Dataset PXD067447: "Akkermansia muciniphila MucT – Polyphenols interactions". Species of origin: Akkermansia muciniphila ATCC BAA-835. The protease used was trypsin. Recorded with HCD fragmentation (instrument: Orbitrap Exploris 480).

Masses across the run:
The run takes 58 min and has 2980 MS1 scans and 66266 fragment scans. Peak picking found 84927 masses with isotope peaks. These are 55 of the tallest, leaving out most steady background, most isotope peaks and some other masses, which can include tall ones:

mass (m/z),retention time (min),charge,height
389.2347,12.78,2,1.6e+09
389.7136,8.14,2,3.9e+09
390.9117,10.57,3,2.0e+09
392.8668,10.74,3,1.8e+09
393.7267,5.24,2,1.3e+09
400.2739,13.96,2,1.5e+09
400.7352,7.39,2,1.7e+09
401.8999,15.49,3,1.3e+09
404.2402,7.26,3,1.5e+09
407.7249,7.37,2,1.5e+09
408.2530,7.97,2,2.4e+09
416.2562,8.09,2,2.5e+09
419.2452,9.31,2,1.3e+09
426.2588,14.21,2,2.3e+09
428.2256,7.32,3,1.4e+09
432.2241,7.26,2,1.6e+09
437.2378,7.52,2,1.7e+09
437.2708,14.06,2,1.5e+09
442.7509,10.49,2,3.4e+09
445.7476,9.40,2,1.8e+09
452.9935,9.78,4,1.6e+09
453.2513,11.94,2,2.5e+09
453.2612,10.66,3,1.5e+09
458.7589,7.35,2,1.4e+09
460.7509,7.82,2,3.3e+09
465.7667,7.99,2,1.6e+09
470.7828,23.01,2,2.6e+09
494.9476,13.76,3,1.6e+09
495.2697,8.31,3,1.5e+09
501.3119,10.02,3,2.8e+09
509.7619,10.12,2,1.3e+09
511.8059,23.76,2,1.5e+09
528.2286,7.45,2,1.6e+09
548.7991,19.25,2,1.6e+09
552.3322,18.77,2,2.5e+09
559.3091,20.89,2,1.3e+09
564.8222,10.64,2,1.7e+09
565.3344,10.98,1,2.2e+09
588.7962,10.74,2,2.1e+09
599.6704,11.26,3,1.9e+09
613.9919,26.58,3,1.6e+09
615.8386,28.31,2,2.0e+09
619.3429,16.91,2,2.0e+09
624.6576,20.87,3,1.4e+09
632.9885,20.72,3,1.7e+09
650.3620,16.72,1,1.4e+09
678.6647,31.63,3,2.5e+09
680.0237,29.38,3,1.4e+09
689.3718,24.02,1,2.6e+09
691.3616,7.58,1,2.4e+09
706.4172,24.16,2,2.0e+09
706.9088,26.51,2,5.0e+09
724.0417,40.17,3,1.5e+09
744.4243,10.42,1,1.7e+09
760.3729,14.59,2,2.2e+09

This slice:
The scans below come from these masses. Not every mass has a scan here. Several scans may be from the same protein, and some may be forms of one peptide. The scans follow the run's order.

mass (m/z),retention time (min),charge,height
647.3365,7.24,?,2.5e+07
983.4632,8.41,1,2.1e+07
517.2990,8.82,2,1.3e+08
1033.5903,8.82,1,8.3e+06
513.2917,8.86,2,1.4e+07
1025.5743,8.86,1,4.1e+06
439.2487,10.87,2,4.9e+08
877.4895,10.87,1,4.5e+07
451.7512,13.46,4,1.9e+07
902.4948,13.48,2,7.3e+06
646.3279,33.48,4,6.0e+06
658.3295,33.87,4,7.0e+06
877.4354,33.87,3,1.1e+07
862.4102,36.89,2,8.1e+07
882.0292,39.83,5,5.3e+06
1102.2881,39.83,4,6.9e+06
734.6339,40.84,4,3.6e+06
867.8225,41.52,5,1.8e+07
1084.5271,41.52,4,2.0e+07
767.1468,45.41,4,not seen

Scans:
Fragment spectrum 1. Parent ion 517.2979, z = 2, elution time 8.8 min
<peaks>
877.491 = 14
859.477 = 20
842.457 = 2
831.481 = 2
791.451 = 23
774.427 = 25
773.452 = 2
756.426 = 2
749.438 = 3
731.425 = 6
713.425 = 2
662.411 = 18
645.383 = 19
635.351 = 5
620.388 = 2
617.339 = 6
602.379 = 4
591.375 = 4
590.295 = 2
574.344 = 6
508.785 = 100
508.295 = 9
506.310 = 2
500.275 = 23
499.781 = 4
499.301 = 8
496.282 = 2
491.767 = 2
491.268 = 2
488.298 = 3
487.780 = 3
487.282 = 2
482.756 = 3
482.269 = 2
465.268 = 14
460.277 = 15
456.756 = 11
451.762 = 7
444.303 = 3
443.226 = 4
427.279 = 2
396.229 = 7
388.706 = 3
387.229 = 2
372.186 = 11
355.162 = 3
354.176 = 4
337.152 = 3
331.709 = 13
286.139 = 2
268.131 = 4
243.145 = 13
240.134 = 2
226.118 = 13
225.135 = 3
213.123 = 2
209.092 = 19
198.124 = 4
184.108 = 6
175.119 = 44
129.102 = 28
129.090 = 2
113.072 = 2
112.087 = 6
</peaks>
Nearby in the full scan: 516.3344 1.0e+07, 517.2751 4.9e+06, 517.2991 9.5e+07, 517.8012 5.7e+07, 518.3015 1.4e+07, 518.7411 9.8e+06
Matches:
1. NKEAFIRR (almost certain)
Ions assigned: 112.09 -> R-NH3 immonium, 175.12 -> y1, 225.14 -> b2-H2O, 226.12 -> b2-NH3, 243.15 -> b2, 331.71 -> y5++, 354.18 -> b3-H2O, 355.16 -> b3-NH3, 372.19 -> b3, 387.23 -> y6-H2O++, 396.23 -> y6++, 427.28 -> y3-NH3, 443.23 -> b4, 444.30 -> y3, 451.76 -> y7-NH3++, 460.28 -> y7++, 488.30 -> internal AFIR, 508.30 -> parent-H2O++, 508.79 -> parent-NH3++, 574.34 -> y4-NH3, 590.30 -> b5, 591.38 -> y4, 645.38 -> y5-NH3, 662.41 -> y5, 774.43 -> y6-NH3, 791.45 -> y6, 831.48 -> a7, 842.46 -> b7-NH3, 859.48 -> b7

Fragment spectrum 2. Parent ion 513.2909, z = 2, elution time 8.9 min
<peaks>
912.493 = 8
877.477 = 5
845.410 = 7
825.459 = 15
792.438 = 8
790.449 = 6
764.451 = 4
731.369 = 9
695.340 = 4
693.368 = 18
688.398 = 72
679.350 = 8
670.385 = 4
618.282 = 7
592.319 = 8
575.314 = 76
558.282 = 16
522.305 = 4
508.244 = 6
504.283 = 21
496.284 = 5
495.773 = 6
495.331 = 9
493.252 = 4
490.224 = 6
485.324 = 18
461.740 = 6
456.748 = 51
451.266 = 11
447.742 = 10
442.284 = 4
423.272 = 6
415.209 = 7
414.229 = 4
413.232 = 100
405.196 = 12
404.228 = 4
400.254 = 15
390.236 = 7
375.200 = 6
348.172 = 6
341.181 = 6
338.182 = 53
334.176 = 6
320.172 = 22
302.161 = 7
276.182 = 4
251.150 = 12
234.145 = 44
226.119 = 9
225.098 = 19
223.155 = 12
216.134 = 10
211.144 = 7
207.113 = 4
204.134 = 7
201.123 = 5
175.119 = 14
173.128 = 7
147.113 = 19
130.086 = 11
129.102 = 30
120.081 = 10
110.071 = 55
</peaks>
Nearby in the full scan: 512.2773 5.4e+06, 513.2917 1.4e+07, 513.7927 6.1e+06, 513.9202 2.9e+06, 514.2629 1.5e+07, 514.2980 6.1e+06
Matches:
1. LSHIANGVSK (almost certain)
Ions assigned: 110.07 -> H immonium, 129.10 -> y1-H2O, 130.09 -> y1-NH3, 147.11 -> y1, 173.13 -> a2, 201.12 -> b2, 216.13 -> y2-H2O, 223.16 -> internal HI-CO, 225.10 -> internal SH, 234.15 -> y2, 251.15 -> internal HI, 320.17 -> b3-H2O, 338.18 -> b3, 390.24 -> y4, 404.23 -> y8-H2O++, 413.23 -> y8++, 423.27 -> a4, 447.74 -> y9-H2O++, 451.27 -> b4, 456.75 -> y9++, 522.31 -> b5, 575.31 -> y6, 670.39 -> y7-H2O, 688.40 -> y7, 693.37 -> b7, 792.44 -> b8, 825.46 -> y8, 912.49 -> y9
Probable co-eluting peptide: ARAMQHNLQDAER/3 at m/z 513.92, with 175.12 -> y1, 375.20 -> y3, 490.22 -> y4, 558.28 -> b5, 618.28 -> y5, 695.34 -> b6, 731.37 -> y6, 845.41 -> y7

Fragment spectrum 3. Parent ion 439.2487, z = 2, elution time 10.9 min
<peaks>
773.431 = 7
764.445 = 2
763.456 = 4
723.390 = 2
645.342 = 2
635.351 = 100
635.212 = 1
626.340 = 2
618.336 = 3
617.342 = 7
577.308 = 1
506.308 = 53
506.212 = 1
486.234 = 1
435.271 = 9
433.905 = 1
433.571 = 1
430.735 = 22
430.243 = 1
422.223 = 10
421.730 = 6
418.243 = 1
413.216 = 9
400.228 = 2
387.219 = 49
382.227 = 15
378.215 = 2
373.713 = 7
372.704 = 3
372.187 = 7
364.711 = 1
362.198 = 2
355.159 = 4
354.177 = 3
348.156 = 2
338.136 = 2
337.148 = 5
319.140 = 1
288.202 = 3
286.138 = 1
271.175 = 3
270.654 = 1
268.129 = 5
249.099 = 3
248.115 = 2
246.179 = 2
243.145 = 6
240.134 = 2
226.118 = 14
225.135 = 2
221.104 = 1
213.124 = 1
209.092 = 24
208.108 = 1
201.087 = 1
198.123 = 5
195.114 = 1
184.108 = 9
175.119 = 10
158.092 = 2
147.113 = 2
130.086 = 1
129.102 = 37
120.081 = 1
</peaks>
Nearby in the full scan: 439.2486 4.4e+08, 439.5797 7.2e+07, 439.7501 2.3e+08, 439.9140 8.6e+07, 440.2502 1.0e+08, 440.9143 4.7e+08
Relative to scan 1, this peptide measures about 156.10 Da lighter. Recurring here: scan 1's b2, b3 and y1. Moved by the same mass, divided by the ion's charge: scan 1's y3 to 288.20 (y2 here), y4 to 435.27 (y3 here), y5 to 506.31 (y4 here), y6 to 635.35 (y5 here), y7++ to 382.23 (y6++ here).
Matches:
1. NKEAFIR (almost certain)
Ions assigned: 120.08 -> F immonium, 158.09 -> y1-NH3, 175.12 -> y1, 201.09 -> internal EA, 225.14 -> b2-H2O, 226.12 -> b2-NH3, 243.15 -> b2, 271.18 -> y2-NH3, 288.20 -> y2, 348.16 -> internal EAF, 354.18 -> b3-H2O, 355.16 -> b3-NH3, 372.19 -> b3, 373.71 -> y6-NH3++, 382.23 -> y6++, 418.24 -> y3-NH3, 430.24 -> parent-H2O++, 430.74 -> parent-NH3++, 435.27 -> y3, 506.31 -> y4, 617.34 -> y5-H2O, 635.35 -> y5

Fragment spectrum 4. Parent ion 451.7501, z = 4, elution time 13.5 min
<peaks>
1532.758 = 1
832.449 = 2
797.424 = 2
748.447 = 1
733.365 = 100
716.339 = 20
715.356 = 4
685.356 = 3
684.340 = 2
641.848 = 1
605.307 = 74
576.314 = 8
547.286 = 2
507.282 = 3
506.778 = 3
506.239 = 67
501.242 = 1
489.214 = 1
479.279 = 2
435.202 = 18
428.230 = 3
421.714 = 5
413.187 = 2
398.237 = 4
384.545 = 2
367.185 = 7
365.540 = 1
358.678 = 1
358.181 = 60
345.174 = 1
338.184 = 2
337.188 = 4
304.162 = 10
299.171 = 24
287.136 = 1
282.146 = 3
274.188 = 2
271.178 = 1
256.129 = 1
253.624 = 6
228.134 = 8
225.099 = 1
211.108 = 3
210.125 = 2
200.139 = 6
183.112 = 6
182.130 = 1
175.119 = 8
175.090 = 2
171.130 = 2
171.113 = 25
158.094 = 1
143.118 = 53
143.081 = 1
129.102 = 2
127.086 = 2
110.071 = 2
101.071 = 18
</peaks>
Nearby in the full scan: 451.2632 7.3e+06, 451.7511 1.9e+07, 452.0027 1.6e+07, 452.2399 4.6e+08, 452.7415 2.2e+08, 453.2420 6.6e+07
Matches:
1. LSHIANGVSKLHGEVSR (highly likely)
Ions assigned: 110.07 -> H immonium, 158.09 -> y1-NH3, 175.12 -> y1, 183.11 -> b2-H2O, 338.18 -> b3, 428.23 -> y12+++, 506.78 -> y9++, 547.29 -> y5, 576.31 -> y11-NH3++, 641.85 -> y12++, 684.34 -> y6, 797.42 -> y7

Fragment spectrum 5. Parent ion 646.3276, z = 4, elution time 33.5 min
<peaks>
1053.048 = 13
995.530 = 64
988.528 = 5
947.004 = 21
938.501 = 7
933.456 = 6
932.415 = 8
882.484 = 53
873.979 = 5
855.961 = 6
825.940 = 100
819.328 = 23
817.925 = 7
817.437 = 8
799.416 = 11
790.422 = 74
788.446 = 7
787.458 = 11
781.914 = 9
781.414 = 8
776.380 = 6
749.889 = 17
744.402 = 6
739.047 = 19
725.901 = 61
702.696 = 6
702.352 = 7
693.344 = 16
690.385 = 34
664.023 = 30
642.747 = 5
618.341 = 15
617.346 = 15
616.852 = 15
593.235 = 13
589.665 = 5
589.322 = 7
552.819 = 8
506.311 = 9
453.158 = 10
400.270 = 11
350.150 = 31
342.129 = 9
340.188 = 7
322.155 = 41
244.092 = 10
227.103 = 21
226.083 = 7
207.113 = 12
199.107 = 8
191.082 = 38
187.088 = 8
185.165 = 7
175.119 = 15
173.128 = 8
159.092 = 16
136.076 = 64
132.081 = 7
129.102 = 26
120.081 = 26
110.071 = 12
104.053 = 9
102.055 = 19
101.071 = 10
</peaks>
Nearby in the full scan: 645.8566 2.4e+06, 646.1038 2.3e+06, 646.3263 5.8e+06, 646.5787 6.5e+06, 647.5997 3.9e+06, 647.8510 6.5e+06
Matches:
1. YWQDPELAEAFQARNKEAFIR (almost certain)
Ions assigned: 101.07 -> Q immonium, 102.06 -> E immonium, 120.08 -> F immonium, 136.08 -> Y immonium, 159.09 -> W immonium, 175.12 -> y1, 199.11 -> internal PE-CO, 227.10 -> internal PE, 244.09 -> internal QD, 322.16 -> a2, 340.19 -> internal PEL, 342.13 -> internal DPE, 350.15 -> b2, 506.31 -> y4, 552.82 -> y9++, 593.24 -> b4, 616.85 -> y10++, 617.35 -> y5-H2O, 664.02 -> y17+++, 690.39 -> y11++, 725.90 -> y12++, 781.41 -> y13-H2O++, 781.91 -> y13-NH3++, 790.42 -> y13++, 819.33 -> b6, 825.94 -> y14++, 882.48 -> y15++, 932.42 -> b7, 947.00 -> y16++, 995.53 -> y17++, 1053.05 -> y18++

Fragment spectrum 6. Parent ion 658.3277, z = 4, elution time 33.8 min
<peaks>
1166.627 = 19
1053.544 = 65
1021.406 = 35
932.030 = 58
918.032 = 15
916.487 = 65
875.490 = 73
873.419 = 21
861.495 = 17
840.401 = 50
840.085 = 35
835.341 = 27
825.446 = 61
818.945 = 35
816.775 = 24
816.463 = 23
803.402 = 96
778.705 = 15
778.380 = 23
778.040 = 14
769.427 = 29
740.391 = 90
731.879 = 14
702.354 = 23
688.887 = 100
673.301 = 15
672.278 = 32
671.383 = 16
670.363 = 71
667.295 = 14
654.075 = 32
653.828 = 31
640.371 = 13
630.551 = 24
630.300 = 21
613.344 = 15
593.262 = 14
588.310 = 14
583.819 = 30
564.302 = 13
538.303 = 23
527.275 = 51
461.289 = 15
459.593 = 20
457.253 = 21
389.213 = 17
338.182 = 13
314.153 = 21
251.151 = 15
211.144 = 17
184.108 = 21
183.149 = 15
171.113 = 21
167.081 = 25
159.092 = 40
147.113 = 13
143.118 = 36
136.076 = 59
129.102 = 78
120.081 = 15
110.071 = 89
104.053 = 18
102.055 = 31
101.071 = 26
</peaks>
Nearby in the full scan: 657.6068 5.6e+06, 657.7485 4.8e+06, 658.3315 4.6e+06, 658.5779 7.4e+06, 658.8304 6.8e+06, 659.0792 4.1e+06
Matches:
1. QMWKDYEGICPIIHITNAQNQK (almost certain)
Ions assigned: 101.07 -> a1, 102.06 -> E immonium, 104.05 -> M immonium, 110.07 -> H immonium, 129.10 -> y1-H2O, 136.08 -> Y immonium, 143.12 -> internal GI-CO, 147.11 -> y1, 159.09 -> W immonium, 171.11 -> internal GI, 183.15 -> internal PI-CO, 211.14 -> internal PI, 251.15 -> internal IH, 314.15 -> internal ICP, 389.21 -> y3, 459.59 -> y12+++, 461.29 -> internal PIIH, 527.28 -> y9++, 583.82 -> y10++, 588.31 -> y5, 653.83 -> parent-H2O++++, 654.08 -> parent-NH3++++, 667.30 -> b11-H2O++, 672.28 -> b5-NH3, 688.89 -> y12++, 702.35 -> y6, 731.88 -> y13-NH3++, 740.39 -> y13++, 803.40 -> y7, 825.45 -> y15++, 835.34 -> b6-NH3, 916.49 -> y8, 1021.41 -> b8-NH3, 1053.54 -> y9, 1166.63 -> y10

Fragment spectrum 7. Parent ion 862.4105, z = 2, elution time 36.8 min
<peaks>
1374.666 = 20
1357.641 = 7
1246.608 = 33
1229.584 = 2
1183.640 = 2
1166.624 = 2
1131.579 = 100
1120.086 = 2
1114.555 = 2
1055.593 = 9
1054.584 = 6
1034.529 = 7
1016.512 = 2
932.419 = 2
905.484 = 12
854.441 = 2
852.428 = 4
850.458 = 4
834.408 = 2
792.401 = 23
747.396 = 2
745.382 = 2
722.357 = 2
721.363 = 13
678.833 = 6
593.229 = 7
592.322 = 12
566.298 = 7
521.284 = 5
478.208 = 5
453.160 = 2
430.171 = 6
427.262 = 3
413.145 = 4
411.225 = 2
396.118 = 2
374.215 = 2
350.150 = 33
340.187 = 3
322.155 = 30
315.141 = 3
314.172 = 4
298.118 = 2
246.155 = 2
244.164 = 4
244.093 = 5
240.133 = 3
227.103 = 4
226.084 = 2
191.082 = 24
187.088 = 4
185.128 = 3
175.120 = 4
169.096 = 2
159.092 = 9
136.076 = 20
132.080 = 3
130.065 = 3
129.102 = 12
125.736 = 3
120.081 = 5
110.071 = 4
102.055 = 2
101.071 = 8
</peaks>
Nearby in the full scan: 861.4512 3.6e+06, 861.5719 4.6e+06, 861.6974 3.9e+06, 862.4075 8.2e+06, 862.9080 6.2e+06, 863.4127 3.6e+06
Relative to scan 5, the neutral mass is about 858.47 Da lighter. Recurring here: scan 5's b2, b7 and y1. Moved by the same mass, divided by the ion's charge: scan 5's y17++ to 566.30 (y10++ here).
Matches:
1. YWQDPELAEAFQAR (almost certain)
Ions assigned: 101.07 -> Q immonium, 102.06 -> E immonium, 120.08 -> F immonium, 136.08 -> Y immonium, 159.09 -> W immonium, 175.12 -> y1, 185.13 -> internal LA, 227.10 -> internal PE, 244.09 -> internal QD, 246.16 -> y2, 314.17 -> internal ELA, 322.16 -> a2, 340.19 -> internal PEL, 350.15 -> b2, 374.22 -> y3, 411.23 -> internal PELA, 430.17 -> internal WQD, 478.21 -> b3, 521.28 -> y4, 566.30 -> y10++, 592.32 -> y5, 678.83 -> y12-H2O++, 721.36 -> y6, 792.40 -> y7, 905.48 -> y8, 932.42 -> b7, 1016.51 -> y9-H2O, 1034.53 -> y9, 1114.56 -> y10-NH3, 1131.58 -> y10, 1229.58 -> y11-NH3, 1246.61 -> y11, 1357.64 -> y12-NH3, 1374.67 -> y12

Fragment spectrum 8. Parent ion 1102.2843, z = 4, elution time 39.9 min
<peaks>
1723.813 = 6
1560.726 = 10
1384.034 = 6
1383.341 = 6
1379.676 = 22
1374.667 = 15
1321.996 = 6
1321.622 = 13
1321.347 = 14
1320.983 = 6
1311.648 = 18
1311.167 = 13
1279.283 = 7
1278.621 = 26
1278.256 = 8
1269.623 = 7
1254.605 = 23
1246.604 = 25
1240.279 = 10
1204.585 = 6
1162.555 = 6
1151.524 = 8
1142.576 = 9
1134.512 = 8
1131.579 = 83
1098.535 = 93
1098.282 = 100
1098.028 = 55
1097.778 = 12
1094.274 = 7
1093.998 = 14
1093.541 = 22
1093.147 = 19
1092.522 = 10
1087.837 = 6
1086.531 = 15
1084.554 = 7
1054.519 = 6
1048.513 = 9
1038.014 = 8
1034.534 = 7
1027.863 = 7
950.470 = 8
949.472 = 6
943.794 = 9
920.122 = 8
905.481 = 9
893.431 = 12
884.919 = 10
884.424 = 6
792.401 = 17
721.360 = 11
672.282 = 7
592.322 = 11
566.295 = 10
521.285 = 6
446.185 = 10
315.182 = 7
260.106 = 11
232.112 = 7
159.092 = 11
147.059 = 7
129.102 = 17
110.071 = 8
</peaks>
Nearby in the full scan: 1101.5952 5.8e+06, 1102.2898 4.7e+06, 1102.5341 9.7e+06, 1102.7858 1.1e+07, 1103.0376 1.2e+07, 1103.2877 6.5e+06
Relative to scan 7, the neutral mass is about 2682.30 Da heavier. Shared peaks include scan 7's y6, y7, y8, y9, y10, y10++, y11 and y12.
Matches:
1. QMWKDYEGIC[Propionamide]PIIHITNAQNQKYWQDPELAEAFQAR (highly likely)
Ions assigned: 110.07 -> H immonium, 159.09 -> W immonium, 232.11 -> a2, 260.11 -> b2, 315.18 -> internal WK, 446.19 -> b3, 521.29 -> y4, 566.30 -> y10++, 592.32 -> y5, 672.28 -> b5-NH3, 721.36 -> y6, 792.40 -> y7, 884.42 -> b14-H2O++, 884.92 -> b14-NH3++, 893.43 -> b14++, 905.48 -> y8, 920.12 -> y23+++, 949.47 -> b23+++, 1027.86 -> y26+++, 1034.53 -> y9, 1048.51 -> b17-H2O++, 1092.52 -> b26+++, 1097.78 -> parent-H2O++++, 1098.03 -> parent-NH3++++, 1098.28 -> parent-NH3++++ iso1, 1098.54 -> parent-NH3++++ iso2, 1131.58 -> y10, 1134.51 -> b9-NH3, 1142.58 -> y29+++, 1151.52 -> b9, 1246.60 -> y11, 1254.61 -> y21++, 1320.98 -> y33+++, 1374.67 -> y12, 1379.68 -> y23++, 1560.73 -> y13, 1723.81 -> y14

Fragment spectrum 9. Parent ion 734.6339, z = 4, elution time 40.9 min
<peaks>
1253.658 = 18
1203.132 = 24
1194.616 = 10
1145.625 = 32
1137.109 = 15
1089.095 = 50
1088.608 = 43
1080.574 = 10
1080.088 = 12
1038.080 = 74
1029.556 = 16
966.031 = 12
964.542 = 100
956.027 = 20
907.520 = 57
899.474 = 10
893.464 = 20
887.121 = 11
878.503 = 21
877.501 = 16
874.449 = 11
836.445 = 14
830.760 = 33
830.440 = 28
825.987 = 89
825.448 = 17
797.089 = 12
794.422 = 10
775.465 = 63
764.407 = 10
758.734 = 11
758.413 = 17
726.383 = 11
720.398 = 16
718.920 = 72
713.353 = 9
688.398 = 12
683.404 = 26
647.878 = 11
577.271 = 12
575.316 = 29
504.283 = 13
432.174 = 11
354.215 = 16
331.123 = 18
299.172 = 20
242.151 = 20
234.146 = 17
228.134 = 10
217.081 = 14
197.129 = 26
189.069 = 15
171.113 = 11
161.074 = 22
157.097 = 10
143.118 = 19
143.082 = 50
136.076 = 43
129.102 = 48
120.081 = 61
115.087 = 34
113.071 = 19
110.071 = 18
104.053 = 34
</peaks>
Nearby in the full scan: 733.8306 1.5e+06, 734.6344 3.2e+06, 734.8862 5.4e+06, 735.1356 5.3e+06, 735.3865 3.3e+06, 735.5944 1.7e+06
Against scan 2, this peptide measures about 1909.94 Da heavier. Shared peaks include that scan's y2, y6, y7 and y8.
Matches:
1. AAVGMTDNTFNYTLAALRLSHIANGVSK (almost certain)
Ions assigned: 104.05 -> M immonium, 110.07 -> H immonium, 115.09 -> a2, 120.08 -> F immonium, 129.10 -> y1-H2O, 136.08 -> Y immonium, 143.08 -> b2, 143.12 -> internal AV-CO, 157.10 -> internal VG, 161.07 -> internal GM-CO, 171.11 -> internal AV, 189.07 -> internal GM, 217.08 -> internal TD, 228.13 -> internal AVG, 234.15 -> y2, 242.15 -> b3, 299.17 -> b4, 432.17 -> internal TDNT, 504.28 -> y5, 575.32 -> y6, 647.88 -> y12++, 683.40 -> y13++, 688.40 -> y7, 718.92 -> y14++, 775.47 -> y15++, 825.45 -> y8, 825.99 -> y16++, 907.52 -> y17++, 956.03 -> y18-NH3++, 964.54 -> y18++, 1029.56 -> y19-NH3++, 1038.08 -> y19++, 1080.09 -> y20-NH3++, 1088.61 -> y20++, 1137.11 -> y21-NH3++, 1145.63 -> y21++, 1194.62 -> y22-NH3++, 1203.13 -> y22++, 1253.66 -> y23++

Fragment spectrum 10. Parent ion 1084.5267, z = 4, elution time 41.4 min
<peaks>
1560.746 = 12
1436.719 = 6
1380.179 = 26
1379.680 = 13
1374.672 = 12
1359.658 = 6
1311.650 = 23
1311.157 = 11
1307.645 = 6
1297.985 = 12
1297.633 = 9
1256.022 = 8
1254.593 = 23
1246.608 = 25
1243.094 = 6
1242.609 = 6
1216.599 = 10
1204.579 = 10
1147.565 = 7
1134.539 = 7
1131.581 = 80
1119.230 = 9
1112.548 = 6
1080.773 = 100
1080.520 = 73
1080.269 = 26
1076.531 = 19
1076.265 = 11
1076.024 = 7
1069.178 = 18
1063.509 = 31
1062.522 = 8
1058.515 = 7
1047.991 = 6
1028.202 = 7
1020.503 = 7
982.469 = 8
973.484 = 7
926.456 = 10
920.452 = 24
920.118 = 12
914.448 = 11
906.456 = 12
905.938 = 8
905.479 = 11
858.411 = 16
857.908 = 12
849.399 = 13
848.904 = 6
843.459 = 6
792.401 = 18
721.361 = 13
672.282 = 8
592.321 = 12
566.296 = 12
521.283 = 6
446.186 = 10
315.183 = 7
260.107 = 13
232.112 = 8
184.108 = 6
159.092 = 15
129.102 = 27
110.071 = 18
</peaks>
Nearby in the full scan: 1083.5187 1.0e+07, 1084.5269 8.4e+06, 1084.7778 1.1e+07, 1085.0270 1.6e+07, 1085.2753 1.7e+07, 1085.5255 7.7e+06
Compared with scan 8, the neutral mass is about 71.03 Da lighter. Shared peaks include that scan's y10, y10++, y11, y12, y13, y21++, y23++ and y23+++. Moved by the same mass, divided by the ion's charge: that scan's b14++ to 857.91.
Matches:
1. QMWKDYEGICPIIHITNAQNQKYWQDPELAEAFQAR (highly likely)
Ions assigned: 110.07 -> H immonium, 159.09 -> W immonium, 232.11 -> a2, 260.11 -> b2, 315.18 -> internal WK, 446.19 -> b3, 521.28 -> y4, 566.30 -> y10++, 592.32 -> y5, 672.28 -> b5-NH3, 721.36 -> y6, 792.40 -> y7, 848.90 -> b14-H2O++, 849.40 -> b14-NH3++, 857.91 -> b14++, 858.41 -> b14++ iso1, 905.48 -> y8, 905.94 -> b15-NH3++, 914.45 -> b15++, 920.12 -> y23+++, 920.45 -> y23+++ iso1, 926.46 -> y15++, 1080.27 -> parent-NH3++++, 1080.52 -> parent-NH3++++ iso1, 1080.77 -> parent-NH3++++ iso2, 1112.55 -> b19-H2O++, 1131.58 -> y10, 1246.61 -> y11, 1254.59 -> y21++, 1297.63 -> b22-H2O++, 1374.67 -> y12, 1379.68 -> y23++, 1380.18 -> y23++ iso1, 1560.75 -> y13

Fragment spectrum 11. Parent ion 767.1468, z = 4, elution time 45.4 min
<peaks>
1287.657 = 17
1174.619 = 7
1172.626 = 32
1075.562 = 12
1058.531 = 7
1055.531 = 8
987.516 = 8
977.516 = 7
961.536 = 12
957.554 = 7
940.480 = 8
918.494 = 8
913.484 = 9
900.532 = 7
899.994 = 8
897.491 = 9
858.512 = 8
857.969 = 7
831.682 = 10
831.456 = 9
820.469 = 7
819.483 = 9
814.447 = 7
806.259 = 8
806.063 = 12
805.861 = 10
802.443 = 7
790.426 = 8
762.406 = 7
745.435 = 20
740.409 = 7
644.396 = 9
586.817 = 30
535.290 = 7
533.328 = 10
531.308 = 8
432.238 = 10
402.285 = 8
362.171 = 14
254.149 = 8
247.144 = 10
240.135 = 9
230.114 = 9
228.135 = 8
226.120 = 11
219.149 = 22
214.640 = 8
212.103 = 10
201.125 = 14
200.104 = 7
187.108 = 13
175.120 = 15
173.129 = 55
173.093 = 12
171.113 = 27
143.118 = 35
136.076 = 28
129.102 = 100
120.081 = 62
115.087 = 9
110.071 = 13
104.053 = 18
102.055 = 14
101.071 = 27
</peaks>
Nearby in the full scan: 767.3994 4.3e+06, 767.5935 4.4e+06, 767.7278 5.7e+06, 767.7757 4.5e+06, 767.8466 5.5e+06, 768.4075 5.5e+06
Matches:
1. [Acetyl]-KALFRM[Oxidation]VGEQTGRVFDPNCLTIVWAR (about even)
2. K[Acetyl]ALFRM[Oxidation]VGEQTGRVFDPNCLTIVWAR (about even)
Same sequence; the site is what is uncertain.
Ions assigned under the best match: 101.07 -> Q immonium, 102.06 -> E immonium, 104.05 -> M immonium, 120.08 -> F immonium, 143.12 -> a1, 171.11 -> b1, 175.12 -> y1, 362.17 -> internal VFD, 432.24 -> y3, 531.31 -> y4, 586.82 -> y10++, 644.40 -> y5, 745.44 -> y6, 858.51 -> y7, 961.54 -> b8, 987.52 -> b17-NH3++, 1058.53 -> y9-NH3, 1075.56 -> y9, 1172.63 -> y10, 1287.66 -> y11

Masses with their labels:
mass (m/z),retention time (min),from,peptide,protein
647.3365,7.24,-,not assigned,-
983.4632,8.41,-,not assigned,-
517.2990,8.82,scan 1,NKEAFIRR,Alpha-glucan phosphorylase (B2UMC9)
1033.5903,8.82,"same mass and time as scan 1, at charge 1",NKEAFIRR,Alpha-glucan phosphorylase (B2UMC9)
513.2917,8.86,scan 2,LSHIANGVSK,Alpha-glucan phosphorylase (B2UMC9)
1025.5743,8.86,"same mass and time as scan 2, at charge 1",LSHIANGVSK,Alpha-glucan phosphorylase (B2UMC9)
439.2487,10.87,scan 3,NKEAFIR,Alpha-glucan phosphorylase (B2UMC9)
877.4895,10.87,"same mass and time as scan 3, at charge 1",NKEAFIR,Alpha-glucan phosphorylase (B2UMC9)
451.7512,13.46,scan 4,LSHIANGVSKLHGEVSR,Alpha-glucan phosphorylase (B2UMC9)
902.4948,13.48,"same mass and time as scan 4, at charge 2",LSHIANGVSKLHGEVSR,Alpha-glucan phosphorylase (B2UMC9)
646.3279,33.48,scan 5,YWQDPELAEAFQARNKEAFIR,Alpha-glucan phosphorylase (B2UMC9)
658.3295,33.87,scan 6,QMWKDYEGICPIIHITNAQNQK,Alpha-glucan phosphorylase (B2UMC9)
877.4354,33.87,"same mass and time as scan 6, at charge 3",QMWKDYEGICPIIHITNAQNQK,Alpha-glucan phosphorylase (B2UMC9)
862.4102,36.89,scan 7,YWQDPELAEAFQAR,Alpha-glucan phosphorylase (B2UMC9)
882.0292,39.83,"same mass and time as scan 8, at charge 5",QMWKDYEGIC[Propionamide]PIIHITNAQNQKYWQDPELAEAFQAR,Alpha-glucan phosphorylase (B2UMC9)
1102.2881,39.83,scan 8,QMWKDYEGIC[Propionamide]PIIHITNAQNQKYWQDPELAEAFQAR,Alpha-glucan phosphorylase (B2UMC9)
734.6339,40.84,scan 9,AAVGMTDNTFNYTLAALRLSHIANGVSK,Alpha-glucan phosphorylase (B2UMC9)
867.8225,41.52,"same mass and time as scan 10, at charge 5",QMWKDYEGICPIIHITNAQNQKYWQDPELAEAFQAR,Alpha-glucan phosphorylase (B2UMC9)
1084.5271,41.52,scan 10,QMWKDYEGICPIIHITNAQNQKYWQDPELAEAFQAR,Alpha-glucan phosphorylase (B2UMC9)
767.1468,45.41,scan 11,[Acetyl]-KALFRM[Oxidation]VGEQTGRVFDPNCLTIVWAR (site uncertain),Alpha-glucan phosphorylase (B2UMC9)

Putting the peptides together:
- Scans 1, 2, 3, 4, 5, 6, 7, 8, 9, 10 and 11: 10 peptides of Alpha-glucan phosphorylase (Amuc_0235, B2UMC9). These scans cover residues 247-325 and 331-356 of its 554 residues.